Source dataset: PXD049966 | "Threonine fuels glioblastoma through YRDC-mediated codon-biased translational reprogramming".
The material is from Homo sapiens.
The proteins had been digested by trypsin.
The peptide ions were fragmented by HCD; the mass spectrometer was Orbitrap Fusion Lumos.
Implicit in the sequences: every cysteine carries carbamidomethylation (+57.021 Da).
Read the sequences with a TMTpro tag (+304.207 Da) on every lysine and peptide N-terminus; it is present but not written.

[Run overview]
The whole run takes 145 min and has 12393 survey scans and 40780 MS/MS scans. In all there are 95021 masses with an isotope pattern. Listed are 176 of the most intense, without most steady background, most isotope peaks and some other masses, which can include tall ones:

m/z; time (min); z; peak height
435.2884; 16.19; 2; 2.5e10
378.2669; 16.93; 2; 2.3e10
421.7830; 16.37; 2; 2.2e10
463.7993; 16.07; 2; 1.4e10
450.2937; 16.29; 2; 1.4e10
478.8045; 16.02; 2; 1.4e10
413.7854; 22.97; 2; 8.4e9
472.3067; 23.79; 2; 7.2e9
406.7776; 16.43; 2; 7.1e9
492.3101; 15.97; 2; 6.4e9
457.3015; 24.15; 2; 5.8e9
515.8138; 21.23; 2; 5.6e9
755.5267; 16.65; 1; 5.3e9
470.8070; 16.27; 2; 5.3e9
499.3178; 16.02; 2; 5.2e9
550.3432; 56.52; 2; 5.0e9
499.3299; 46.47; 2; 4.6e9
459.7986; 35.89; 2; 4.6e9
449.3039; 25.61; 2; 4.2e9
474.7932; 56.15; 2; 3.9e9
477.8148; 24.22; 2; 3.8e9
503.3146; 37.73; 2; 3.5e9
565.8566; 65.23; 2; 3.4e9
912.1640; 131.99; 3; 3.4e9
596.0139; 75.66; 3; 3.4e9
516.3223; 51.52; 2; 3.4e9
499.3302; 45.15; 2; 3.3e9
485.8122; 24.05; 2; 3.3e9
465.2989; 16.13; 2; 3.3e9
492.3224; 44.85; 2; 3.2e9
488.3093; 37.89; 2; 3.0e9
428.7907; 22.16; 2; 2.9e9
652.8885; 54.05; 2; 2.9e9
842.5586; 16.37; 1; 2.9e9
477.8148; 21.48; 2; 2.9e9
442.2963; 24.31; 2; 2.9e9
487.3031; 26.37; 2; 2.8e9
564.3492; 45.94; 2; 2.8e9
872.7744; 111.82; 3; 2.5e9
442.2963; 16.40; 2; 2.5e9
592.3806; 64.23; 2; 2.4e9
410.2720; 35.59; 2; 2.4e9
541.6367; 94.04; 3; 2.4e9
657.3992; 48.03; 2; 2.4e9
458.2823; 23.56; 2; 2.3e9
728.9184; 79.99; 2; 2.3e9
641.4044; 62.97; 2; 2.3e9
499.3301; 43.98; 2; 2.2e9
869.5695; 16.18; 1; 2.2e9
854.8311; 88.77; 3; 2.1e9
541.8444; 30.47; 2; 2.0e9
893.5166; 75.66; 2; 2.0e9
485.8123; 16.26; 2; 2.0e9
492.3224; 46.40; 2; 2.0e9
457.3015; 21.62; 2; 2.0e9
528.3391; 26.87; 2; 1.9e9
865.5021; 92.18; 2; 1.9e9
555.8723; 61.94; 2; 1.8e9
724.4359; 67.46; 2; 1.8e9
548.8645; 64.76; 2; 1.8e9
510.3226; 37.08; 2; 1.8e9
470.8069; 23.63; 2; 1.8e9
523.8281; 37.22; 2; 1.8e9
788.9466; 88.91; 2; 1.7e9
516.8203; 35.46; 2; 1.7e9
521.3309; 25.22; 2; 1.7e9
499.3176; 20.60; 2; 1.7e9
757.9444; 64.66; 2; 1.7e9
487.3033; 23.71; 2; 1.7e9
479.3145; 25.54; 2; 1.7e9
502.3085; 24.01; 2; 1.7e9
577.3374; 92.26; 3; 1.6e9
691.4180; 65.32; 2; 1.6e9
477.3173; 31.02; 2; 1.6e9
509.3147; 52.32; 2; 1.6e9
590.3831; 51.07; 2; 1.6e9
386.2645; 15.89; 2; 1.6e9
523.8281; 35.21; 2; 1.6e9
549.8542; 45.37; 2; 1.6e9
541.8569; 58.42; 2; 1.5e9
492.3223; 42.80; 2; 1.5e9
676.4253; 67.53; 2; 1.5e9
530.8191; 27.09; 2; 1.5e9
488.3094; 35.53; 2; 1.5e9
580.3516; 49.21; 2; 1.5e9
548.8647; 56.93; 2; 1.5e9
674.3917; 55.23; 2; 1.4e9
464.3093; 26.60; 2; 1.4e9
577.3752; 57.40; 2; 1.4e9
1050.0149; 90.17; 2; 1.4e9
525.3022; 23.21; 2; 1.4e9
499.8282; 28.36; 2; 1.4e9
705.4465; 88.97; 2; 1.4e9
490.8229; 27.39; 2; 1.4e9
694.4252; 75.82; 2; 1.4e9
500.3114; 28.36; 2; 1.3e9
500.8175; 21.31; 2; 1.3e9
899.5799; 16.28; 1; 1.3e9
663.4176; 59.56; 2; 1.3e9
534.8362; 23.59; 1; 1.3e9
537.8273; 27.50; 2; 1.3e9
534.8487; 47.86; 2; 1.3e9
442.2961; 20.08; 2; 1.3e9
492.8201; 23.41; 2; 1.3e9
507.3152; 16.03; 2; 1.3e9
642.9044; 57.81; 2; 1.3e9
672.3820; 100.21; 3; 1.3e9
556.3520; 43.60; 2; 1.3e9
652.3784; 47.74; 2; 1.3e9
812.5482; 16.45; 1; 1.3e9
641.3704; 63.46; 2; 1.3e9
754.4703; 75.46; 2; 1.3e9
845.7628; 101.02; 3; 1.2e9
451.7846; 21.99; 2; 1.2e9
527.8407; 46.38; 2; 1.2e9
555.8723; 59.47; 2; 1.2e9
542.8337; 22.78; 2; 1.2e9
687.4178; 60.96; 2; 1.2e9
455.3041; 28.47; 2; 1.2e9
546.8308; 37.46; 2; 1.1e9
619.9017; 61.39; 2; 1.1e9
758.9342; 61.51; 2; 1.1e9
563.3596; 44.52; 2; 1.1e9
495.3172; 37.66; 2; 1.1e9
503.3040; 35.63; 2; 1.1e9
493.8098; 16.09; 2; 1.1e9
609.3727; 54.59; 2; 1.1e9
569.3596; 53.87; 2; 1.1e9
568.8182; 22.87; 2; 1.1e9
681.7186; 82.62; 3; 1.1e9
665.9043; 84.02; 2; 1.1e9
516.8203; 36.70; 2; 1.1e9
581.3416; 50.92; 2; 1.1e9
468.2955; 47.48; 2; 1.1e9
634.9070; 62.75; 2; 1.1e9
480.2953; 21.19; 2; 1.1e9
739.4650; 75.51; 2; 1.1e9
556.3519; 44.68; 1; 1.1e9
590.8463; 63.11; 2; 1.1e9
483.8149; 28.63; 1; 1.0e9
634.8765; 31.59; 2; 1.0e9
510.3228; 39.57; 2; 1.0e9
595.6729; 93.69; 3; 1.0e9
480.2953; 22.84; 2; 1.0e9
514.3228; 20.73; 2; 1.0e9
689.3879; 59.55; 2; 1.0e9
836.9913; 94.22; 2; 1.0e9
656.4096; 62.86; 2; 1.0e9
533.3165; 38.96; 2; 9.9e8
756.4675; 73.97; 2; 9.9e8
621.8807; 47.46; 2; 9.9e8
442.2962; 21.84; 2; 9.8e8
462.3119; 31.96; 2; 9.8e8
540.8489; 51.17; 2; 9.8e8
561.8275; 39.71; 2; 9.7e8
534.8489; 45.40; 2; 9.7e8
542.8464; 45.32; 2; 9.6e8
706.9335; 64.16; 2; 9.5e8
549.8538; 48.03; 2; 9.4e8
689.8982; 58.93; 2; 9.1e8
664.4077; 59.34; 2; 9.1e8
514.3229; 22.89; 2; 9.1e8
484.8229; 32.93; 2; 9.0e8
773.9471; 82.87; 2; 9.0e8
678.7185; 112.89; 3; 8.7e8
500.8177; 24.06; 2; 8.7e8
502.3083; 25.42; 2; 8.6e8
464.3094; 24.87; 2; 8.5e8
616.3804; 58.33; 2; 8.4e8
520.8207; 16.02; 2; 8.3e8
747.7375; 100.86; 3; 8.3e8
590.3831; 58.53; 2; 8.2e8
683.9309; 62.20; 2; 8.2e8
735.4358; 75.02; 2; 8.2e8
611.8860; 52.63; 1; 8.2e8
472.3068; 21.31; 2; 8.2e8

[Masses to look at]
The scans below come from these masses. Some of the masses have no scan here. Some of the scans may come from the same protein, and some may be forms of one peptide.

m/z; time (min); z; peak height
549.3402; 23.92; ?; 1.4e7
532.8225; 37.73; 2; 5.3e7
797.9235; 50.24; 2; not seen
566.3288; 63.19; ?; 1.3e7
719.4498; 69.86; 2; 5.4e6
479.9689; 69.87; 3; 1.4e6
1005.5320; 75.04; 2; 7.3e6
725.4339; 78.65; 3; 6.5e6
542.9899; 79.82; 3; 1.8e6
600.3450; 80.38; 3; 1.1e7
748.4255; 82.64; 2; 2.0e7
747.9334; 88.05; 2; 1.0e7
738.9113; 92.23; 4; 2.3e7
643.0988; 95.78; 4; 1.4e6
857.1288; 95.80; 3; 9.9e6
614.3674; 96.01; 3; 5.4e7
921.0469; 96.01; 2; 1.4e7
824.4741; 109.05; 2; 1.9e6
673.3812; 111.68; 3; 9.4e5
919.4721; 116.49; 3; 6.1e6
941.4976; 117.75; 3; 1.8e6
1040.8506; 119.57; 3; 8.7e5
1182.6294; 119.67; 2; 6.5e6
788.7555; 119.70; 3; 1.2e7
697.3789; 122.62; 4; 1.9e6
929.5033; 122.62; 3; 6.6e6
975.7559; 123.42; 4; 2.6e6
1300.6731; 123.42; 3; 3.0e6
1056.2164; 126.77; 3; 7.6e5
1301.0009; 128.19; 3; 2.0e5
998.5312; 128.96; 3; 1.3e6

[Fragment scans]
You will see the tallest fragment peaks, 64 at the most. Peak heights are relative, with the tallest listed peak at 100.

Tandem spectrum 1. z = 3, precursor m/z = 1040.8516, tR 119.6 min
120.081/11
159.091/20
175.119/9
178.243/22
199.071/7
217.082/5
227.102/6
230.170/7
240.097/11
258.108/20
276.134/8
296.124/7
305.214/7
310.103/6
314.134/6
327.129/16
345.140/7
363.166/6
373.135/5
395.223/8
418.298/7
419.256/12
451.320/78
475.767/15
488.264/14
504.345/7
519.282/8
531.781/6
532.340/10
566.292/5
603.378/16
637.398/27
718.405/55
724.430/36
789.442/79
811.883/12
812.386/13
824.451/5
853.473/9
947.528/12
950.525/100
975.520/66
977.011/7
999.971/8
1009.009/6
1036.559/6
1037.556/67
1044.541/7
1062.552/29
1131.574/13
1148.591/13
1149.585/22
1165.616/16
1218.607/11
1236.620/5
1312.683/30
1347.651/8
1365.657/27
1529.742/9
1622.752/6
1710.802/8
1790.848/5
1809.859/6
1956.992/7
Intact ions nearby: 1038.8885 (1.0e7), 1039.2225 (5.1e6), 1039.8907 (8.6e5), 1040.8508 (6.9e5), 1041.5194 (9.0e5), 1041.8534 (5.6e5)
Proposed peptide: NIADAWSSSEQESVFQSPESWK
Conf.: 99%
Peak labels: 120.081: F immonium; 159.091: W immonium; 199.071: int SE-H2O; 217.082: int SE; 227.102: int PE; 240.097: int EQ-H2O; 258.108: int EQ; 276.134: int FQ; 296.124: int SPE-H2O; 305.214: cleaved tag; 314.134: int SPE; 327.129: int SEQ-H2O; 345.140: int SEQ; 363.166: int FQS; 419.256: b1; 451.320: y1; 475.767: y5++; 504.345: a2; 519.282: y6++; 532.340: b2; 603.378: b3; 637.398: y2; 718.405: b4; 724.430: y3; 789.442: b5; 853.473: y4; 947.528: a6; 950.525: y5; 975.520: b6; 1037.556: y6; 1044.541: b7-H2O; 1062.552: b7; 1131.574: b8-H2O; 1148.591: y7-NH3; 1149.585: b8; 1165.616: y7; 1218.607: b9-H2O; 1236.620: b9; 1312.683: y8; 1347.651: b10-H2O; 1365.657: b10; 1622.752: b12; 1790.848: b14-H2O

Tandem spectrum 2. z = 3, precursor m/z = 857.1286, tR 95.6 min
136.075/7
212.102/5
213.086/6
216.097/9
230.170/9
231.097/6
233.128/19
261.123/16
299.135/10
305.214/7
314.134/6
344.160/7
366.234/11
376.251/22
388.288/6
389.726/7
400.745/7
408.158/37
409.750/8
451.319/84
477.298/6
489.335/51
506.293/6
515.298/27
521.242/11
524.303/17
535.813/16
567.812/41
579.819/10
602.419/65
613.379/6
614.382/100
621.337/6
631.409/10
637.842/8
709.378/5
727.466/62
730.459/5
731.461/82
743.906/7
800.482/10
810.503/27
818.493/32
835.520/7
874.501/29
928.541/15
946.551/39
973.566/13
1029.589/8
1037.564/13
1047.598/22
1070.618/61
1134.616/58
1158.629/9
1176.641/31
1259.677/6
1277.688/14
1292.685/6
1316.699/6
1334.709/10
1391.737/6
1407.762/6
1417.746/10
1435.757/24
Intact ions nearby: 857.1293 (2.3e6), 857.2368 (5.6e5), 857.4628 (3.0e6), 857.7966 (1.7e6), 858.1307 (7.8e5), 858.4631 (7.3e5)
Proposed peptide: AIIESQTETGTPYM(ox)LYK
Conf.: 99%
Peak labels: 136.075: Y immonium; 213.086: int TE-H2O; 216.097: int SQ; 231.097: int TE; 233.128: int PY-CO; 261.123: int PY; 305.214: cleaved tag; 376.251: b1; 408.158: int PYM(ox); 451.319: y1; 489.335: b2; 521.242: int PYM(ox)L; 535.813: y6-CH4SO++; 567.812: y6++; 602.419: b3; 614.382: y2; 637.842: y8-H2O++; 727.466: y3; 731.461: b4; 800.482: b5-H2O; 810.503: y4-CH4SO; 818.493: b5; 874.501: y4; 928.541: b6-H2O; 946.551: b6; 973.566: y5-CH4SO; 1029.589: b7-H2O; 1037.564: y5; 1047.598: b7; 1070.618: y6-CH4SO; 1134.616: y6; 1158.629: b8-H2O; 1176.641: b8; 1259.677: b9-H2O; 1277.688: b9; 1292.685: y8; 1316.699: b10-H2O; 1334.709: b10; 1407.762: a11; 1417.746: b11-H2O; 1435.757: b11

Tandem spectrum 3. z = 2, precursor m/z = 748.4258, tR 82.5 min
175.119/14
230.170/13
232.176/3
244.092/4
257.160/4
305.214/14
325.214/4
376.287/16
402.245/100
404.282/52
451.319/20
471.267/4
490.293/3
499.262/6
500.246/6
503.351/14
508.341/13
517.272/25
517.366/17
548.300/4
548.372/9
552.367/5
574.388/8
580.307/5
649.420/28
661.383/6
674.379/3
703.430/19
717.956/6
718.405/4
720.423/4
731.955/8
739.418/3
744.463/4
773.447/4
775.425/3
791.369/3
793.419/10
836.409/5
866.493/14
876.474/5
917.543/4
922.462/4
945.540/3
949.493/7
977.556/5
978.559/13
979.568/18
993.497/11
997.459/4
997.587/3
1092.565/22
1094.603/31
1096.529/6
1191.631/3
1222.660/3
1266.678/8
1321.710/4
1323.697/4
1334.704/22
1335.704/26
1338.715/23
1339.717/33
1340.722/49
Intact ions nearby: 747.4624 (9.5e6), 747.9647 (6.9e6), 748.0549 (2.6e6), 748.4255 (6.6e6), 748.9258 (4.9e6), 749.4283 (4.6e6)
Proposed peptide: VVAEYLN(deam)GAVR
Conf.: 99%
Peak labels: 175.119: y1; 244.092: int N(deam)GA; 257.160: y2-NH3; 305.214: cleaved tag; 376.287: a1; 402.245: y4; 404.282: b1; 500.246: y5-NH3; 503.351: b2; 517.272: y5; 574.388: b3; 703.430: b4; 739.418: parent-H2O++; 793.419: y7; 866.493: b5; 922.462: y8; 979.568: b6; 993.497: y9; 1092.565: y10; 1094.603: b7; 1222.660: b9

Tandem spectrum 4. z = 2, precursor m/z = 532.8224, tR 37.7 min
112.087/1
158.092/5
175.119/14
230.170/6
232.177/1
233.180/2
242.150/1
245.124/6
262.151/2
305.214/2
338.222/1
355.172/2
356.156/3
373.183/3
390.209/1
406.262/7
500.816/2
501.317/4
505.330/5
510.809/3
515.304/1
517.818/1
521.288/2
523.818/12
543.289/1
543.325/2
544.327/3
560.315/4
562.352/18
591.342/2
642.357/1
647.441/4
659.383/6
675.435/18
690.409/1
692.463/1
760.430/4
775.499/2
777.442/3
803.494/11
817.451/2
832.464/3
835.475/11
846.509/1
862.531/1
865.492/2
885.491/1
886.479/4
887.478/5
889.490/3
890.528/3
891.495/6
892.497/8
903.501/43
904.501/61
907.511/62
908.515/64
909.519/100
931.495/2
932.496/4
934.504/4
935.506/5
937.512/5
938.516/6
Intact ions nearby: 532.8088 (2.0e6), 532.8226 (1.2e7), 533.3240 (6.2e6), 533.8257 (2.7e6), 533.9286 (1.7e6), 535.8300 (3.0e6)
Proposed peptide: TVGLQSR
Conf.: 99%
Peak labels: 112.087: R-NH3 immonium; 158.092: y1-NH3; 175.119: y1; 245.124: y2-NH3; 262.151: y2; 305.214: cleaved tag; 373.183: y3-NH3; 390.209: y3; 406.262: b1; 505.330: b2; 523.818: parent-H2O++; 543.289: y5-NH3; 560.315: y5; 562.352: b3; 642.357: y6-NH3; 647.441: a4; 659.383: y6; 675.435: b4; 775.499: a5; 803.494: b5; 862.531: a6; 890.528: b6

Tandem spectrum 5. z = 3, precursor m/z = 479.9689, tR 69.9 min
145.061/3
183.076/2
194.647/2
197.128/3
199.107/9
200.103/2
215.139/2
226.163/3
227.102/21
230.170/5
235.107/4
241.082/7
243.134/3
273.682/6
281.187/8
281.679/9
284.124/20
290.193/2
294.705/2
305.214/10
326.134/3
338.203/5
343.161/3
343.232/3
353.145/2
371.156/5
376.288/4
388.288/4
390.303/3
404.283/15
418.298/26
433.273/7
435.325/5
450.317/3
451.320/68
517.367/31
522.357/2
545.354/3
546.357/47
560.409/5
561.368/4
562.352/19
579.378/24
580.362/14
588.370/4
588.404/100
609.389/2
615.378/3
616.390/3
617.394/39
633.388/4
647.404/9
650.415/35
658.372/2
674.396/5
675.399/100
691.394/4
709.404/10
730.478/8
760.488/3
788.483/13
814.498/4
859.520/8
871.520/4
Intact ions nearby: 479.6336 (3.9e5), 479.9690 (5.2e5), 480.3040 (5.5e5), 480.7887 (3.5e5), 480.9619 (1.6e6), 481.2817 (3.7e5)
Proposed peptide: LQEIAQK
Conf.: 90%
Next best: LQELAQK (prob. 5%)
The sequence fits with Ile and with Leu.
Peak labels for the leading candidate: 200.103: int AQ; 215.139: int EI-CO; 226.163: y1++; 243.134: int EI; 281.679: y2-NH3++; 290.193: y2++; 305.214: cleaved tag; 390.303: a1; 418.298: b1; 451.320: y1; 546.357: b2; 561.368: y2-H2O; 562.352: y2-NH3; 579.378: y2; 633.388: y3-NH3; 647.404: a3; 650.415: y3; 658.372: b3-NH3; 675.399: b3; 760.488: a4; 788.483: b4; 859.520: b5

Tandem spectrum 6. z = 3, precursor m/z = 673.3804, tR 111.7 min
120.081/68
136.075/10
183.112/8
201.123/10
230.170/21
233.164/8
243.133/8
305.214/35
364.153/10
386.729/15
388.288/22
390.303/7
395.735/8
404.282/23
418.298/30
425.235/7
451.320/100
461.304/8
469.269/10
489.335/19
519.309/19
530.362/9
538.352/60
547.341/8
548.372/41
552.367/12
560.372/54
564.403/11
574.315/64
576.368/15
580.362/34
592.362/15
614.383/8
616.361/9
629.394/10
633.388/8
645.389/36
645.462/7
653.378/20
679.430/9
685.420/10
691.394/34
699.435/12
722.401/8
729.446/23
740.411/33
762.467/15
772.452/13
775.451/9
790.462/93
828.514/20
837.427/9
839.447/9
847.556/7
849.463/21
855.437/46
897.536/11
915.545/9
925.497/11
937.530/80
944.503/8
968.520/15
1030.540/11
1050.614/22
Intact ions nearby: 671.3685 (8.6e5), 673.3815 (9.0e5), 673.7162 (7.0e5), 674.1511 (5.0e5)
Proposed peptide: LEGSVFLLDSDSK
Conf.: 99%
Peak labels: 120.081: F immonium; 305.214: cleaved tag; 390.303: a1; 418.298: b1; 451.320: y1; 538.352: y2; 547.341: b2; 576.368: a3; 653.378: y3; 691.394: b4; 722.401: y4-H2O; 740.411: y4; 762.467: a5; 772.452: b5-H2O; 790.462: b5; 837.427: y5-H2O; 855.437: y5; 937.530: b6; 968.520: y6; 1050.614: b7

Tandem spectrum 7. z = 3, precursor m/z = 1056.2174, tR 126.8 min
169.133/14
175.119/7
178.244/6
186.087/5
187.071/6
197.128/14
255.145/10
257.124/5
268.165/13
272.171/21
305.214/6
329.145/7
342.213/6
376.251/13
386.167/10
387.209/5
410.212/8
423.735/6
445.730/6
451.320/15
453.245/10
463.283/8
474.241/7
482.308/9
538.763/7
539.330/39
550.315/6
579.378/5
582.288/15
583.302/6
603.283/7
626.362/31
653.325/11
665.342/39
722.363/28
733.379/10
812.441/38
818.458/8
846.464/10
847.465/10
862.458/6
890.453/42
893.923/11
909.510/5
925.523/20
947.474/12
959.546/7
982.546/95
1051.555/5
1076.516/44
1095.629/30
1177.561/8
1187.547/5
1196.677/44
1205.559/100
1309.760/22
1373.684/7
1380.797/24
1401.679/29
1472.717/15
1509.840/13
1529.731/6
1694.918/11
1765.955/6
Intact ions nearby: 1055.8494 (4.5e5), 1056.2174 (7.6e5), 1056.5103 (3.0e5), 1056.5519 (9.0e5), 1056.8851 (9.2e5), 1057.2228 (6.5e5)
Proposed peptide: ASSDGPAGEEPVAGQEALTLGLWSGPLPR
Conf.: 99%
Peak labels: 169.133: int PV-CO; 175.119: y1; 186.087: int GQ; 187.071: int GE; 197.128: int PV; 255.145: y2-NH3; 257.124: int AGQ; 268.165: int PVA; 272.171: y2; 305.214: cleaved tag; 329.145: int QEA; 376.251: b1; 386.167: int AGQE; 453.245: int PVAGQ; 463.283: b2; 482.308: y4; 539.330: y5; 550.315: b3; 582.288: int PVAGQE; 626.362: y6; 665.342: b4; 722.363: b5; 812.441: y7; 862.458: a7; 890.453: b7; 925.523: y8; 947.474: b8; 982.546: y9; 1076.516: b9; 1095.629: y10; 1177.561: a10; 1187.547: b10-H2O; 1196.677: y11; 1205.559: b10; 1309.760: y12; 1373.684: a12; 1380.797: y13; 1401.679: b12; 1472.717: b13; 1509.840: y14; 1529.731: b14; 1694.918: y16; 1765.955: y17

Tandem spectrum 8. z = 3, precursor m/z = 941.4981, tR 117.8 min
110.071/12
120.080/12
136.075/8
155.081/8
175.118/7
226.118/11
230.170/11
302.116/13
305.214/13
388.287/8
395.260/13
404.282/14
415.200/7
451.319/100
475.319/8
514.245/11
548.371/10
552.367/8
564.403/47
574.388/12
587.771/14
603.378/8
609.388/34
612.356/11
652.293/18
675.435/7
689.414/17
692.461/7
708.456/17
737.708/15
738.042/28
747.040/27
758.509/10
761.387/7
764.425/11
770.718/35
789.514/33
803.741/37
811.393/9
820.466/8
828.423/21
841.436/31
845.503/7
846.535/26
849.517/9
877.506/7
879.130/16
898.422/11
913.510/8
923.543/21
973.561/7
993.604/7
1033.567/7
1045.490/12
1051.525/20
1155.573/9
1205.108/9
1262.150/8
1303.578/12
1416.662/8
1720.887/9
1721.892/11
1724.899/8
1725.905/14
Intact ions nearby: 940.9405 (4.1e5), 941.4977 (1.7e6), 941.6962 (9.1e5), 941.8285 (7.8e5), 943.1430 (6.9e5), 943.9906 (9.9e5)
Proposed peptide: GTSNM(ox)SFEELLELQSQVGTK
Conf.: 99%
Peak labels: 120.080: F immonium; 305.214: cleaved tag; 451.319: y1; 552.367: y2; 609.388: y3; 708.456: y4; 811.393: b5; 898.422: b6; 923.543: y6; 1045.490: b7; 1303.578: b9; 1416.662: b10

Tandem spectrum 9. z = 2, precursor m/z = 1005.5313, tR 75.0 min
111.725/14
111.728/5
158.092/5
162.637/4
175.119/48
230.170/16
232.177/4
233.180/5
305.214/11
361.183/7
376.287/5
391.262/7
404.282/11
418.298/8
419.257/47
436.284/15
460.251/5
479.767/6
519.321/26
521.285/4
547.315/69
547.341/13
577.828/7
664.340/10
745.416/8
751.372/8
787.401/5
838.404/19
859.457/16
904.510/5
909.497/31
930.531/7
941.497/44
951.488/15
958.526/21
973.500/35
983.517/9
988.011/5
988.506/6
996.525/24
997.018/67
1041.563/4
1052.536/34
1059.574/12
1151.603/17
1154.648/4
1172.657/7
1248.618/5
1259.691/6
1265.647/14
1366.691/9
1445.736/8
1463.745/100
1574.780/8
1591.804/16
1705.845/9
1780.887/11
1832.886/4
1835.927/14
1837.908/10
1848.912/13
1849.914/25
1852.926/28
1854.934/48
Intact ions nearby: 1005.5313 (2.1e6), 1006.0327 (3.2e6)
Proposed peptide: NQPTNVTLSSGFVADR
Conf.: 99%
Peak labels: 158.092: y1-NH3; 175.119: y1; 305.214: cleaved tag; 361.183: y3; 391.262: a1; 419.257: b1; 460.251: y4; 519.321: a2; 547.315: b2; 664.340: y6; 745.416: b4; 751.372: y7; 787.401: y15-H2O++; 838.404: y8; 859.457: b5; 930.531: a6; 941.497: b6-NH3; 951.488: y9; 958.526: b6; 996.525: parent-H2O++; 997.018: parent-NH3++; 1041.563: b7-H2O; 1052.536: y10; 1059.574: b7; 1151.603: y11; 1154.648: b8-H2O; 1172.657: b8; 1248.618: y12-NH3; 1259.691: b9; 1265.647: y12; 1366.691: y13; 1445.736: y14-H2O; 1463.745: y14; 1574.780: y15-NH3; 1591.804: y15

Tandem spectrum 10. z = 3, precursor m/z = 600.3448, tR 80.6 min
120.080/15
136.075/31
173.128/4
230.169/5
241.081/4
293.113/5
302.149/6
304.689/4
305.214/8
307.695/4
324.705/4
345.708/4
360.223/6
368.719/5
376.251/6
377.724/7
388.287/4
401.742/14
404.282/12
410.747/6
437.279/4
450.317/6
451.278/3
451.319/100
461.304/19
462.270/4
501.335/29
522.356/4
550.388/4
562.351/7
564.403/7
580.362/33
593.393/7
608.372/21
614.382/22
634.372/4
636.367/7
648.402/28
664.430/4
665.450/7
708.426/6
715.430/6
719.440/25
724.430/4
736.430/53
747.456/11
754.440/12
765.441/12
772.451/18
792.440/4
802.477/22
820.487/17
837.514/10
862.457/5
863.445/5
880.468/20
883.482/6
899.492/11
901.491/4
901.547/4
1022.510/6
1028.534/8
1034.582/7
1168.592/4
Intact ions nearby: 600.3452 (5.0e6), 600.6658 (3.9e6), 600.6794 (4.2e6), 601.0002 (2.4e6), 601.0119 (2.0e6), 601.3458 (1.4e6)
Proposed peptide: PVFATVDGQEK
Conf.: 99%
Peak labels: 120.080: F immonium; 305.214: cleaved tag; 345.708: y3-H2O++; 451.319: y1; 501.335: b2; 562.351: y2-H2O; 580.362: y2; 648.402: b3; 708.426: y3; 719.440: b4; 765.441: y4; 802.477: b5-H2O; 820.487: b5; 862.457: y5-H2O; 863.445: y5-NH3; 880.468: y5; 901.547: b6-H2O; 1034.582: b7

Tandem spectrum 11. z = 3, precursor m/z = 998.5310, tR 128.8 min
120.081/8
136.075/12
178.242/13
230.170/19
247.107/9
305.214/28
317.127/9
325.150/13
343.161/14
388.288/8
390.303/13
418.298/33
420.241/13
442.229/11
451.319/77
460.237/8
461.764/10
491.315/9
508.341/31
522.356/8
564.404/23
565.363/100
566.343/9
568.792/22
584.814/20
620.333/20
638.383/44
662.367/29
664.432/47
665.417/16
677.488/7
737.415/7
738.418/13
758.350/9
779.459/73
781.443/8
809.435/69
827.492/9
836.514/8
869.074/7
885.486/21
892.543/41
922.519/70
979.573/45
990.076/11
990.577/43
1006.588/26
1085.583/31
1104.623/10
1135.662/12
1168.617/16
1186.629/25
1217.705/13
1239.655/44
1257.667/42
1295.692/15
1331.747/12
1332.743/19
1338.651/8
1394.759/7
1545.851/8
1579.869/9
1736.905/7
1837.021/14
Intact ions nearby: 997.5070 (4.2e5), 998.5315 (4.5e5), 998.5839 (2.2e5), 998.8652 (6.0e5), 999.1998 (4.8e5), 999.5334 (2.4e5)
Proposed peptide: DIEFIYTAPSSAVCGVSLDVGGK
Conf.: 99%
Peak labels: 120.081: F immonium; 136.075: Y immonium; 305.214: cleaved tag; 317.127: int VCG; 343.161: int APSS; 420.241: b1; 442.229: int PSSAV; 451.319: y1; 491.315: y2-NH3; 508.341: y2; 565.363: y3; 662.367: b3; 664.432: y4; 779.459: y5; 781.443: a4; 809.435: b4; 892.543: y6; 922.519: b5; 979.573: y7; 1085.583: b6; 1135.662: y9; 1168.617: b7-H2O; 1186.629: b7; 1239.655: b8-H2O; 1257.667: b8; 1295.692: y10; 1394.759: y11; 1736.905: y15

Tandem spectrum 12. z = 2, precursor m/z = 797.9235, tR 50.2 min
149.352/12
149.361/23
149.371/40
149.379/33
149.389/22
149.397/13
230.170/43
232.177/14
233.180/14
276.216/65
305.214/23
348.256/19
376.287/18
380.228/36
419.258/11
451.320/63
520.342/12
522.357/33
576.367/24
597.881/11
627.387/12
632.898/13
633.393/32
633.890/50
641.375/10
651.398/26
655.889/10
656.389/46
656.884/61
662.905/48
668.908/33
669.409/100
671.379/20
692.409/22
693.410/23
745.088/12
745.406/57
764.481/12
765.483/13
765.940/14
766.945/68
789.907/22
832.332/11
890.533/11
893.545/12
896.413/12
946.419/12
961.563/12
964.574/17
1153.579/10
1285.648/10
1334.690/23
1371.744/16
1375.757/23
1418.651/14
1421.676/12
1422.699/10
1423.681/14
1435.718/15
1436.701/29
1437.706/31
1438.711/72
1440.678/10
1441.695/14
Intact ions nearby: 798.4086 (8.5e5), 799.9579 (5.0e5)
Proposed peptide: no reliable match

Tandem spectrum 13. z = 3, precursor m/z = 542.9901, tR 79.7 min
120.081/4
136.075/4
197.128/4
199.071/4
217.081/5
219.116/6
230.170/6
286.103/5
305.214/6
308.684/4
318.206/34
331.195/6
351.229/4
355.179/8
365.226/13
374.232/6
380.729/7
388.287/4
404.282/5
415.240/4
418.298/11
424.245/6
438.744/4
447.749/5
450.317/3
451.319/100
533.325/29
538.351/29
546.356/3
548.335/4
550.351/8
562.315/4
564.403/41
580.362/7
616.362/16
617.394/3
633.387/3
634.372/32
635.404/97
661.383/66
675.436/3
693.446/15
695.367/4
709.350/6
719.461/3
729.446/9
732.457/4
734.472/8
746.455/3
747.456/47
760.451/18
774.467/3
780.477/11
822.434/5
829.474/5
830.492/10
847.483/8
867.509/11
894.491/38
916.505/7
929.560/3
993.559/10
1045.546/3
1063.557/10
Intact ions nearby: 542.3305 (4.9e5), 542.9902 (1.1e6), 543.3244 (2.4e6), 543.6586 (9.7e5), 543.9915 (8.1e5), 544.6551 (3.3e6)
Proposed peptide: LDQVSSEIK
Conf.: 99%
Peak labels: 199.071: int SE-H2O; 217.081: int SE; 305.214: cleaved tag; 418.298: b1; 451.319: y1; 533.325: b2; 564.403: y2; 633.387: a3; 661.383: b3; 675.436: y3-H2O; 693.446: y3; 732.457: a4; 760.451: b4; 780.477: y4; 829.474: b5-H2O; 847.483: b5; 867.509: y5; 916.505: b6-H2O; 1045.546: b7-H2O; 1063.557: b7
Likely also present: VETLM(ox)VPSK (3+), giving 538.351: y2; 634.372: b3; 635.404: y3; 734.472: y4; 747.456: b4; 894.491: b5; 993.559: b6

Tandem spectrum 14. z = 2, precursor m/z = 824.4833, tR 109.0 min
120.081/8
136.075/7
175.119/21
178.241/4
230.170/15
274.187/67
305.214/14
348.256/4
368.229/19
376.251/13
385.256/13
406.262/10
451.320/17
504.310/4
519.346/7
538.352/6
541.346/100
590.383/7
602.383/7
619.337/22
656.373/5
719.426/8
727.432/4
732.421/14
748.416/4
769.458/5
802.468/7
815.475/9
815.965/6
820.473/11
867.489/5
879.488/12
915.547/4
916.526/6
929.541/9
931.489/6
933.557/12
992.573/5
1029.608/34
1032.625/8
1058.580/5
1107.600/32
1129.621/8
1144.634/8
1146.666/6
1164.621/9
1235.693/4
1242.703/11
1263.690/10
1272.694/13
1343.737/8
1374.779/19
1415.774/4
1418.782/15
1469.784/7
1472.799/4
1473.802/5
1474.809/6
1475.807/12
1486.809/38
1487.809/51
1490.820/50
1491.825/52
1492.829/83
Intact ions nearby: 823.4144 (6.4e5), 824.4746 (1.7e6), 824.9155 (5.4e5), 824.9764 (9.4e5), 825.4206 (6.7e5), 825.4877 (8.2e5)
Proposed peptide: TLAETLVNLDVR
Conf.: 99%
Peak labels: 175.119: y1; 274.187: y2; 305.214: cleaved tag; 406.262: b1; 519.346: b2; 590.383: b3; 719.426: b4; 802.468: b5-H2O; 815.475: parent-H2O++; 815.965: parent-NH3++; 820.473: b5; 915.547: b6-H2O; 929.541: y8; 933.557: b6; 1032.625: b7; 1058.580: y9; 1129.621: y10; 1146.666: b8; 1242.703: y11; 1374.779: b10
Likely also present: AQDLFLDGVPLR (2+), giving 385.256: y3; 504.310: b2; 541.346: y5; 619.337: b3; 656.373: y6; 732.421: b4; 769.458: y7; 879.488: b5; 916.526: y8; 992.573: b6; 1029.608: y9; 1107.600: b7; 1144.634: y10; 1164.621: b8; 1263.690: b9; 1272.694: y11

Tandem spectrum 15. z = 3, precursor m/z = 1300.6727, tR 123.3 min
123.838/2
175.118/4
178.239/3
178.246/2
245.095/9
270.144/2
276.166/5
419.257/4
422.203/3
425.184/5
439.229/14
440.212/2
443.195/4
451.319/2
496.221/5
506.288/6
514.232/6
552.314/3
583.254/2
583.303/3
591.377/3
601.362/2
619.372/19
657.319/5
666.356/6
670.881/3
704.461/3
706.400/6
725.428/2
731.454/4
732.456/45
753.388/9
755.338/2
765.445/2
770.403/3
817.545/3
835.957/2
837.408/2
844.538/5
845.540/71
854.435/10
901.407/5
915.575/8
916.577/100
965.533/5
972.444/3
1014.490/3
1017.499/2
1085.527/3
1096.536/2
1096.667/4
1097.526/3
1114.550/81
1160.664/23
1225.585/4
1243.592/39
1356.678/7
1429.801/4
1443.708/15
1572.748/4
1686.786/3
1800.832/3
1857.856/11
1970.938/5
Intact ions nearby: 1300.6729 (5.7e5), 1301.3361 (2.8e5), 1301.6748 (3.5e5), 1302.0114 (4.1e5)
Proposed peptide: NSLLIAPM(ox)PTASTAQILGNNESIEPYTSNIYTR
Conf.: 99%
Peak labels: 175.118: y1; 245.095: int PM(ox); 270.144: int PTA; 276.166: y2; 419.257: b1; 422.203: y3-NH3; 439.229: y3; 443.195: int PM(ox)PT; 506.288: b2; 514.232: int PM(ox)PTA; 552.314: y4; 591.377: a3; 601.362: b3-H2O; 619.372: b3; 666.356: y5; 704.461: a4; 732.456: b4; 753.388: y6; 817.545: a5; 837.408: y7-NH3; 845.540: b5; 854.435: y7; 916.577: b6; 1017.499: y8; 1096.536: y9-H2O; 1096.667: b8-CH4SO; 1097.526: y9-NH3; 1114.550: y9; 1160.664: b8; 1225.585: y10-H2O; 1243.592: y10; 1356.678: y11; 1429.801: b11; 1443.708: y12; 1572.748: y13; 1686.786: y14; 1800.832: y15; 1857.856: y16; 1970.938: y17

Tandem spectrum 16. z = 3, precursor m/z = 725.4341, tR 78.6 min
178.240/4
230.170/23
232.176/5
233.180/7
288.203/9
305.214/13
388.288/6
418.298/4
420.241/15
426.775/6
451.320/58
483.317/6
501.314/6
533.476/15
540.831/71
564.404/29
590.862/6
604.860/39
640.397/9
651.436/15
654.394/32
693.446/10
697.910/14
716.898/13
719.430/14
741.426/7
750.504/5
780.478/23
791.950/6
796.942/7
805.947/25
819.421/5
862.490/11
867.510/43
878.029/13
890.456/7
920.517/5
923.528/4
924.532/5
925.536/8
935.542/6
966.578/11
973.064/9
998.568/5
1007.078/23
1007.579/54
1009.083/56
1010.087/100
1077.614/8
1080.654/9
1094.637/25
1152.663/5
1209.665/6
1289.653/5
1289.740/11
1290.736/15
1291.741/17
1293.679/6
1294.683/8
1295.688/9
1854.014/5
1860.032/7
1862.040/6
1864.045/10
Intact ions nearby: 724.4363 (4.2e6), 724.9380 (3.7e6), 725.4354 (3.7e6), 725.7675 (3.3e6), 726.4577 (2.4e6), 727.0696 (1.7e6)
Against scan 13, this peptide measures about 547.33 Da heavier. The peaks in common include scan 13's y1, y2, y3, y4 and y5. Shifted by that mass: scan 13's b2 to 1080.654 (b4 here).
Proposed peptide: DKLDQVSSEIK
Conf.: 99%
Peak labels: 305.214: cleaved tag; 420.241: b1; 426.775: b2++; 451.320: y1; 483.317: b3++; 540.831: b4++; 564.404: y2; 604.860: b5++; 654.394: b6++; 693.446: y3; 697.910: b7++; 719.430: parent-H2O+++; 741.426: b8++; 780.478: y4; 796.942: b9-H2O++; 805.947: b9++; 862.490: b10++; 867.510: y5; 878.029: y10++; 966.578: y6; 1077.614: y7-NH3; 1080.654: b4; 1094.637: y7; 1209.665: y8

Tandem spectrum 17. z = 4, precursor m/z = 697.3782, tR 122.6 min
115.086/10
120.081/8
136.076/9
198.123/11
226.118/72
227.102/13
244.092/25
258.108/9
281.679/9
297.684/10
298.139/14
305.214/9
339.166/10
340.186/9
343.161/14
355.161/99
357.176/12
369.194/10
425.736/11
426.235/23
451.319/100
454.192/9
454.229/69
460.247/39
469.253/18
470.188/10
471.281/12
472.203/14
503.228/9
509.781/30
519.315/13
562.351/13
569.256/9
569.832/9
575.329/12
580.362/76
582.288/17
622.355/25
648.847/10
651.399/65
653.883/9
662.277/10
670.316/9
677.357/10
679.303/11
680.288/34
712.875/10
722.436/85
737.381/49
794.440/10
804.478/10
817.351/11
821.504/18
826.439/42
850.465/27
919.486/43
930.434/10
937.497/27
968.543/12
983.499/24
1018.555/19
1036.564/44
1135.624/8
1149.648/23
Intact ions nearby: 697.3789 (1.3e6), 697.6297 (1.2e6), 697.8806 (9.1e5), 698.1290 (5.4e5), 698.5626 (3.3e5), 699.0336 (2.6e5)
Proposed peptide: M(ox)GIDISVLM(ox)GANIANEVAAEK
Conf.: 99%
Peak labels: 244.092: int NE; 281.679: y2-H2O++; 305.214: cleaved tag; 343.161: int NEV; 451.319: y1; 562.351: y2-H2O; 580.362: y2; 622.355: b3; 651.399: y3; 722.436: y4; 737.381: b4; 804.478: y5-NH3; 821.504: y5; 850.465: b5; 919.486: b6-H2O; 937.497: b6; 1018.555: b7-H2O; 1036.564: b7; 1135.624: y8; 1149.648: b8

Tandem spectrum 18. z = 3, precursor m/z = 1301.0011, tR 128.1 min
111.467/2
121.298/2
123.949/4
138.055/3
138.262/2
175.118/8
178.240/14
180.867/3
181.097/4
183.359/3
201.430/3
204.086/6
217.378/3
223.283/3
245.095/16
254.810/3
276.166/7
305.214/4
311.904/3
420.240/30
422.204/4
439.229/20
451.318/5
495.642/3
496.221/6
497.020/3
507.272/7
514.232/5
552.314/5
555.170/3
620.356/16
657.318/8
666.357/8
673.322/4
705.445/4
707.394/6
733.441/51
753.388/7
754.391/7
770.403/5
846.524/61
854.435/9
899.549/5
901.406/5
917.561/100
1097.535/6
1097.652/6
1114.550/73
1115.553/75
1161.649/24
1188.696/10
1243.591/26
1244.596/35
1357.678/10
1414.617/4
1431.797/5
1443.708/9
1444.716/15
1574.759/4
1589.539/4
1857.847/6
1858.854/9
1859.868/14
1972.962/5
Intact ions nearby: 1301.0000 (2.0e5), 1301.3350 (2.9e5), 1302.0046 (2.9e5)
Against scan 15, this peptide measures about 0.99 Da heavier. The peaks in common include that scan's y4, y5, y6, y7, y9, y10, y12 and y16. Shifted by that mass: that scan's b1 to 420.240, b2 to 507.272, b3 to 620.356, b4 to 733.441, b5 to 846.524.
Proposed peptide: N(deam)SLLIAPM(ox)PTASTAQILGNNESIEPYTSNIYTR
Conf.: 95%
Peak labels: 175.118: y1; 245.095: int PM(ox); 276.166: y2; 305.214: cleaved tag; 420.240: b1; 422.204: y3-NH3; 439.229: y3; 507.272: b2; 514.232: int PM(ox)PTA; 552.314: y4; 620.356: b3; 666.357: y5; 705.445: a4; 733.441: b4; 753.388: y6; 846.524: b5; 854.435: y7; 899.549: b6-H2O; 917.561: b6; 1097.652: b8-CH4SO; 1114.550: y9; 1115.553: y9 isotope; 1161.649: b8; 1243.591: y10; 1244.596: y10 isotope; 1443.708: y12; 1444.716: y12 isotope; 1857.847: y16; 1858.854: y16 isotope; 1859.868: y16 2nd isotope

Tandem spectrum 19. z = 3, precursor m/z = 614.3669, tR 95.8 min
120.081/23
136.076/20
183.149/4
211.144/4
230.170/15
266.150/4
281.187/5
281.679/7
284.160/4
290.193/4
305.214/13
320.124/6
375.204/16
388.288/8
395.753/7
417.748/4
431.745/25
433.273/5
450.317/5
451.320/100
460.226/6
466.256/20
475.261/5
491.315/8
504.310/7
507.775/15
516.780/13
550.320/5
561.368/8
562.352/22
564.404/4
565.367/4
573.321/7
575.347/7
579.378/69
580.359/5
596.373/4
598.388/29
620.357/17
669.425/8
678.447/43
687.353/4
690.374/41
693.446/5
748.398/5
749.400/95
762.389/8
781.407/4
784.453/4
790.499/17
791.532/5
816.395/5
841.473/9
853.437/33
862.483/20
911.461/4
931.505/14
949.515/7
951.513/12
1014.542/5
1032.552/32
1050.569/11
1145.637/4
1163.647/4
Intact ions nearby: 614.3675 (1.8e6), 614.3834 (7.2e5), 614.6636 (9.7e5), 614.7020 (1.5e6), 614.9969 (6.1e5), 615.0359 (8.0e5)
Proposed peptide: SVEEISTLVQK
Conf.: 99%
Peak labels: 281.679: y2-NH3++; 290.193: y2++; 305.214: cleaved tag; 451.320: y1; 491.315: b2; 561.368: y2-H2O; 562.352: y2-NH3; 579.378: y2; 620.357: b3; 678.447: y3; 749.400: b4; 791.532: y4; 862.483: b5; 931.505: b6-H2O; 949.515: b6; 1032.552: b7-H2O; 1050.569: b7; 1145.637: b8-H2O; 1163.647: b8

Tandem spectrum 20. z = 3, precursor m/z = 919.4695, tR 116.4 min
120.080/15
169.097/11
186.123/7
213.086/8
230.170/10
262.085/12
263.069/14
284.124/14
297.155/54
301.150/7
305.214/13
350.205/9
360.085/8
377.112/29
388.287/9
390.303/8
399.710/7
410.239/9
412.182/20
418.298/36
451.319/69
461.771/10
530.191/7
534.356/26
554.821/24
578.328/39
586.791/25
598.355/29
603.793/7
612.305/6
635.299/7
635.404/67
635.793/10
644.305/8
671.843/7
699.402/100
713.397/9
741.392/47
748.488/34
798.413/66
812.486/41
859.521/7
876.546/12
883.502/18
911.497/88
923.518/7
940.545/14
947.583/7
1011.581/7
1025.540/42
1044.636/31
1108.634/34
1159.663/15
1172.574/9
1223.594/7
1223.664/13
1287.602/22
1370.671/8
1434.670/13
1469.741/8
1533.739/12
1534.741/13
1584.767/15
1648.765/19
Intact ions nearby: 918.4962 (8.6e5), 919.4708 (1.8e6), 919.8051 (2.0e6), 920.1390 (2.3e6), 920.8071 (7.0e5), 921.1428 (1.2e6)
Proposed peptide: LCYGLNM(ox)DFVDPAQITM(ox)K
Conf.: 99%
Peak labels: 120.080: F immonium; 169.097: int PA; 213.086: int DP; 262.085: int NM(ox); 263.069: int M(ox)D; 284.124: int DPA; 297.155: int PAQ; 305.214: cleaved tag; 350.205: y3++; 377.112: int NM(ox)D; 390.303: a1; 410.239: int PAQI; 412.182: int DPAQ; 418.298: b1; 451.319: y1; 461.771: y5-H2O++; 534.356: y2-CH4SO; 554.821: y7++; 578.328: b2; 598.355: y2; 635.404: y3-CH4SO; 699.402: y3; 713.397: a3; 741.392: b3; 748.488: y4-CH4SO; 798.413: b4; 812.486: y4; 876.546: y5-CH4SO; 883.502: a5; 911.497: b5; 923.518: y5-NH3; 940.545: y5; 947.583: y6-CH4SO; 1011.581: y6; 1025.540: b6; 1044.636: y7-CH4SO; 1108.634: y7; 1159.663: y8-CH4SO; 1172.574: b7; 1223.664: y8; 1287.602: b8; 1370.671: b9-CH4SO; 1434.670: b9; 1469.741: b10-CH4SO; 1533.739: b10; 1534.741: b10 isotope; 1584.767: b11-CH4SO; 1648.765: b11

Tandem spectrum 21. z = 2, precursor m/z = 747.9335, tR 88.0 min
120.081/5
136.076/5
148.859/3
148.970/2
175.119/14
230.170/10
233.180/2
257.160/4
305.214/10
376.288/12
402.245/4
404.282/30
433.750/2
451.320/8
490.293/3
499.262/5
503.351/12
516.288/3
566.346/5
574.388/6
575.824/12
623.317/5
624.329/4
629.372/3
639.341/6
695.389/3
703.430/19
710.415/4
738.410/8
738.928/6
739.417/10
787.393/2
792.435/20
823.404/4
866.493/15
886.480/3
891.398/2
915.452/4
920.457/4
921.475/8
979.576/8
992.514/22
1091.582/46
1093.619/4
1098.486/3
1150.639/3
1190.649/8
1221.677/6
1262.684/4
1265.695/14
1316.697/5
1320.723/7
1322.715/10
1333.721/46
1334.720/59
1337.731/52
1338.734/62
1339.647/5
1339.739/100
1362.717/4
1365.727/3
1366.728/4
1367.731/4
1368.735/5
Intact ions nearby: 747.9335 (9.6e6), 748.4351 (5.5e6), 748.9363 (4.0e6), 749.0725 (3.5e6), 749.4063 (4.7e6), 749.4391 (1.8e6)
Against scan 3, this peptide measures about 0.98 Da lighter. Shared peaks include that scan's b1, b2, b3, b4, b5, b6, y1 and y4. Shifted by that mass: scan 3's b7 to 1093.619, b9 to 1221.677, y5 to 516.288, y7 to 792.435, y8 to 921.475.
Proposed peptide: VVAEYLNGAVR
Conf.: 99%
Peak labels: 136.076: Y immonium; 175.119: y1; 257.160: y2-NH3; 305.214: cleaved tag; 376.288: a1; 402.245: y4; 404.282: b1; 499.262: y5-NH3; 503.351: b2; 516.288: y5; 574.388: b3; 629.372: y6; 703.430: b4; 738.928: parent-H2O++; 739.417: parent-NH3++; 792.435: y7; 866.493: b5; 921.475: y8; 979.576: b6; 992.514: y9; 1091.582: y10; 1093.619: b7; 1150.639: b8; 1221.677: b9

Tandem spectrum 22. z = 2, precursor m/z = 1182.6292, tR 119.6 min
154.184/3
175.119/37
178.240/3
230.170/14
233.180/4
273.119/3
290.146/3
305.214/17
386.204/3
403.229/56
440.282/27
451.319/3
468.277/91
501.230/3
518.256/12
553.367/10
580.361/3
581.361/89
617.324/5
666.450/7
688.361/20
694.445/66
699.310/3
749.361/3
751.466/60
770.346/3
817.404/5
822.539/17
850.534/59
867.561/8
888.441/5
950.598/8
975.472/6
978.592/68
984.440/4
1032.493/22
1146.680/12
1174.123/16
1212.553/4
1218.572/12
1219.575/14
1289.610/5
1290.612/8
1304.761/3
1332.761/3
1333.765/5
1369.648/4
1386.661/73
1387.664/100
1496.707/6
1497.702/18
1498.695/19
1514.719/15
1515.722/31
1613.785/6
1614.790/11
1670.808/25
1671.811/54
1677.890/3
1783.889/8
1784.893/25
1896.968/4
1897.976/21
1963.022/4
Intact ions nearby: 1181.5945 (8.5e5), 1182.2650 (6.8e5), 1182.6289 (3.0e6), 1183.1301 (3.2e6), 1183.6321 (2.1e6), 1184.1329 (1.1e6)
Proposed peptide: YLLGVQPAWGSAEAVDIDR
Conf.: 99%
Peak labels: 175.119: y1; 273.119: y2-NH3; 290.146: y2; 305.214: cleaved tag; 386.204: y3-NH3; 403.229: y3; 440.282: a1; 468.277: b1; 501.230: y4-NH3; 518.256: y4; 553.367: a2; 581.361: b2; 617.324: y5; 666.450: a3; 688.361: y6; 694.445: b3; 751.466: b4; 817.404: y7; 822.539: a5; 850.534: b5; 888.441: y8; 950.598: a6; 975.472: y9; 978.592: b6; 1032.493: y10; 1146.680: b8; 1174.123: parent-NH3++; 1218.572: y11; 1219.575: y11 isotope; 1289.610: y12; 1304.761: a9; 1332.761: b9; 1333.765: b9 isotope; 1369.648: y13-NH3; 1386.661: y13; 1387.664: y13 isotope; 1496.707: y14-H2O; 1497.702: y14-NH3; 1498.695: y14-NH3 isotope; 1514.719: y14; 1613.785: y15; 1614.790: y15 isotope; 1670.808: y16; 1783.889: y17; 1896.968: y18

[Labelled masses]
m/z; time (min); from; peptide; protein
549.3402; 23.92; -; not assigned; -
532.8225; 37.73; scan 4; TVGLQSR; HSD17B12
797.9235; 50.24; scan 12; not assigned; -
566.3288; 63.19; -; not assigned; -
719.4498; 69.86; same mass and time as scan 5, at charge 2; LQEIAQK; POP1 (or a close relative)
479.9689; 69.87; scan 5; LQEIAQK; POP1 (or a close relative)
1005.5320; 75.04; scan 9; NQPTNVTLSSGFVADR; POP1
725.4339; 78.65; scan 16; DKLDQVSSEIK; HSD17B12
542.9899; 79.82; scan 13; LDQVSSEIK; HSD17B12
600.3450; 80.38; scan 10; PVFATVDGQEK; PMPCA
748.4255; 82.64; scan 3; VVAEYLN(deam)GAVR; MRPL43
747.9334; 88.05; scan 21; VVAEYLNGAVR; MRPL43
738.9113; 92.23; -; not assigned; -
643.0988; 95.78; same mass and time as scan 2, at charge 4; AIIESQTETGTPYM(ox)LYK; RRM1
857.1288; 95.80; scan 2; AIIESQTETGTPYM(ox)LYK; RRM1
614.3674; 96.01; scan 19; SVEEISTLVQK; MRPL43
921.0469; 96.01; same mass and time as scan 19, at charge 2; SVEEISTLVQK; MRPL43
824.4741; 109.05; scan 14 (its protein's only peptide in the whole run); TLAETLVNLDVR; ANKRD52 (rests on one peptide)
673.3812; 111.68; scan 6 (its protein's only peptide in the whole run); LEGSVFLLDSDSK; RFX7 (rests on one peptide)
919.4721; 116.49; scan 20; LCYGLNM(ox)DFVDPAQITM(ox)K; RRM1
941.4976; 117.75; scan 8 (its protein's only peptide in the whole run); GTSNM(ox)SFEELLELQSQVGTK; RRP36 (rests on one peptide)
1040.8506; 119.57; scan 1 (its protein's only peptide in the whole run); NIADAWSSSEQESVFQSPESWK; PRUNE2 (rests on one peptide)
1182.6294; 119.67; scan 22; YLLGVQPAWGSAEAVDIDR; PMPCA
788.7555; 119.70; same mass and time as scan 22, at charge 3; YLLGVQPAWGSAEAVDIDR; PMPCA
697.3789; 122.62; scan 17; M(ox)GIDISVLM(ox)GANIANEVAAEK; GPD1L
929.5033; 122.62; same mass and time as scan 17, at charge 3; M(ox)GIDISVLM(ox)GANIANEVAAEK; GPD1L
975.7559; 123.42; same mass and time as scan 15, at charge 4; NSLLIAPM(ox)PTASTAQILGNNESIEPYTSNIYTR; RRM1
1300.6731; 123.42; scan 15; NSLLIAPM(ox)PTASTAQILGNNESIEPYTSNIYTR; RRM1
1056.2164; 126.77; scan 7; ASSDGPAGEEPVAGQEALTLGLWSGPLPR; POP1
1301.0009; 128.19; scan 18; N(deam)SLLIAPM(ox)PTASTAQILGNNESIEPYTSNIYTR; RRM1
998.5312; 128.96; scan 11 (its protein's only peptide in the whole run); DIEFIYTAPSSAVCGVSLDVGGK; TIMP2 (rests on one peptide)

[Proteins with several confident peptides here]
- Scans 2, 15, 18 and 20: 3 peptides of Ribonucleoside-diphosphate reductase large subunit (RRM1, P23921). These scans cover residues 25-42, 392-408 and 595-627 of its 792 residues.
- Scans 3, 19 and 21: 2 peptides of Large ribosomal subunit protein mL43 (MRPL43, Q8N983). These scans cover residues 75-85 and 93-103 of its 215 residues.
- Scans 4, 13 and 16: 3 peptides of Very-long-chain 3-oxoacyl-CoA reductase (HSD17B12, Q53GQ0). These scans cover residues 85-95 and 262-268 of its 312 residues.
- Scans 5, 7 and 9: 3 peptides of Ribonucleases P/MRP protein subunit POP1 (POP1, Q99575). These scans cover residues 15-30, 155-161 and 926-954 of its 1024 residues. 1 of the peptides could also come from a close relative.
- Scans 10 and 22: 2 peptides of Mitochondrial-processing peptidase subunit alpha (PMPCA, Q10713). These scans cover residues 54-64 and 270-288 of its 525 residues.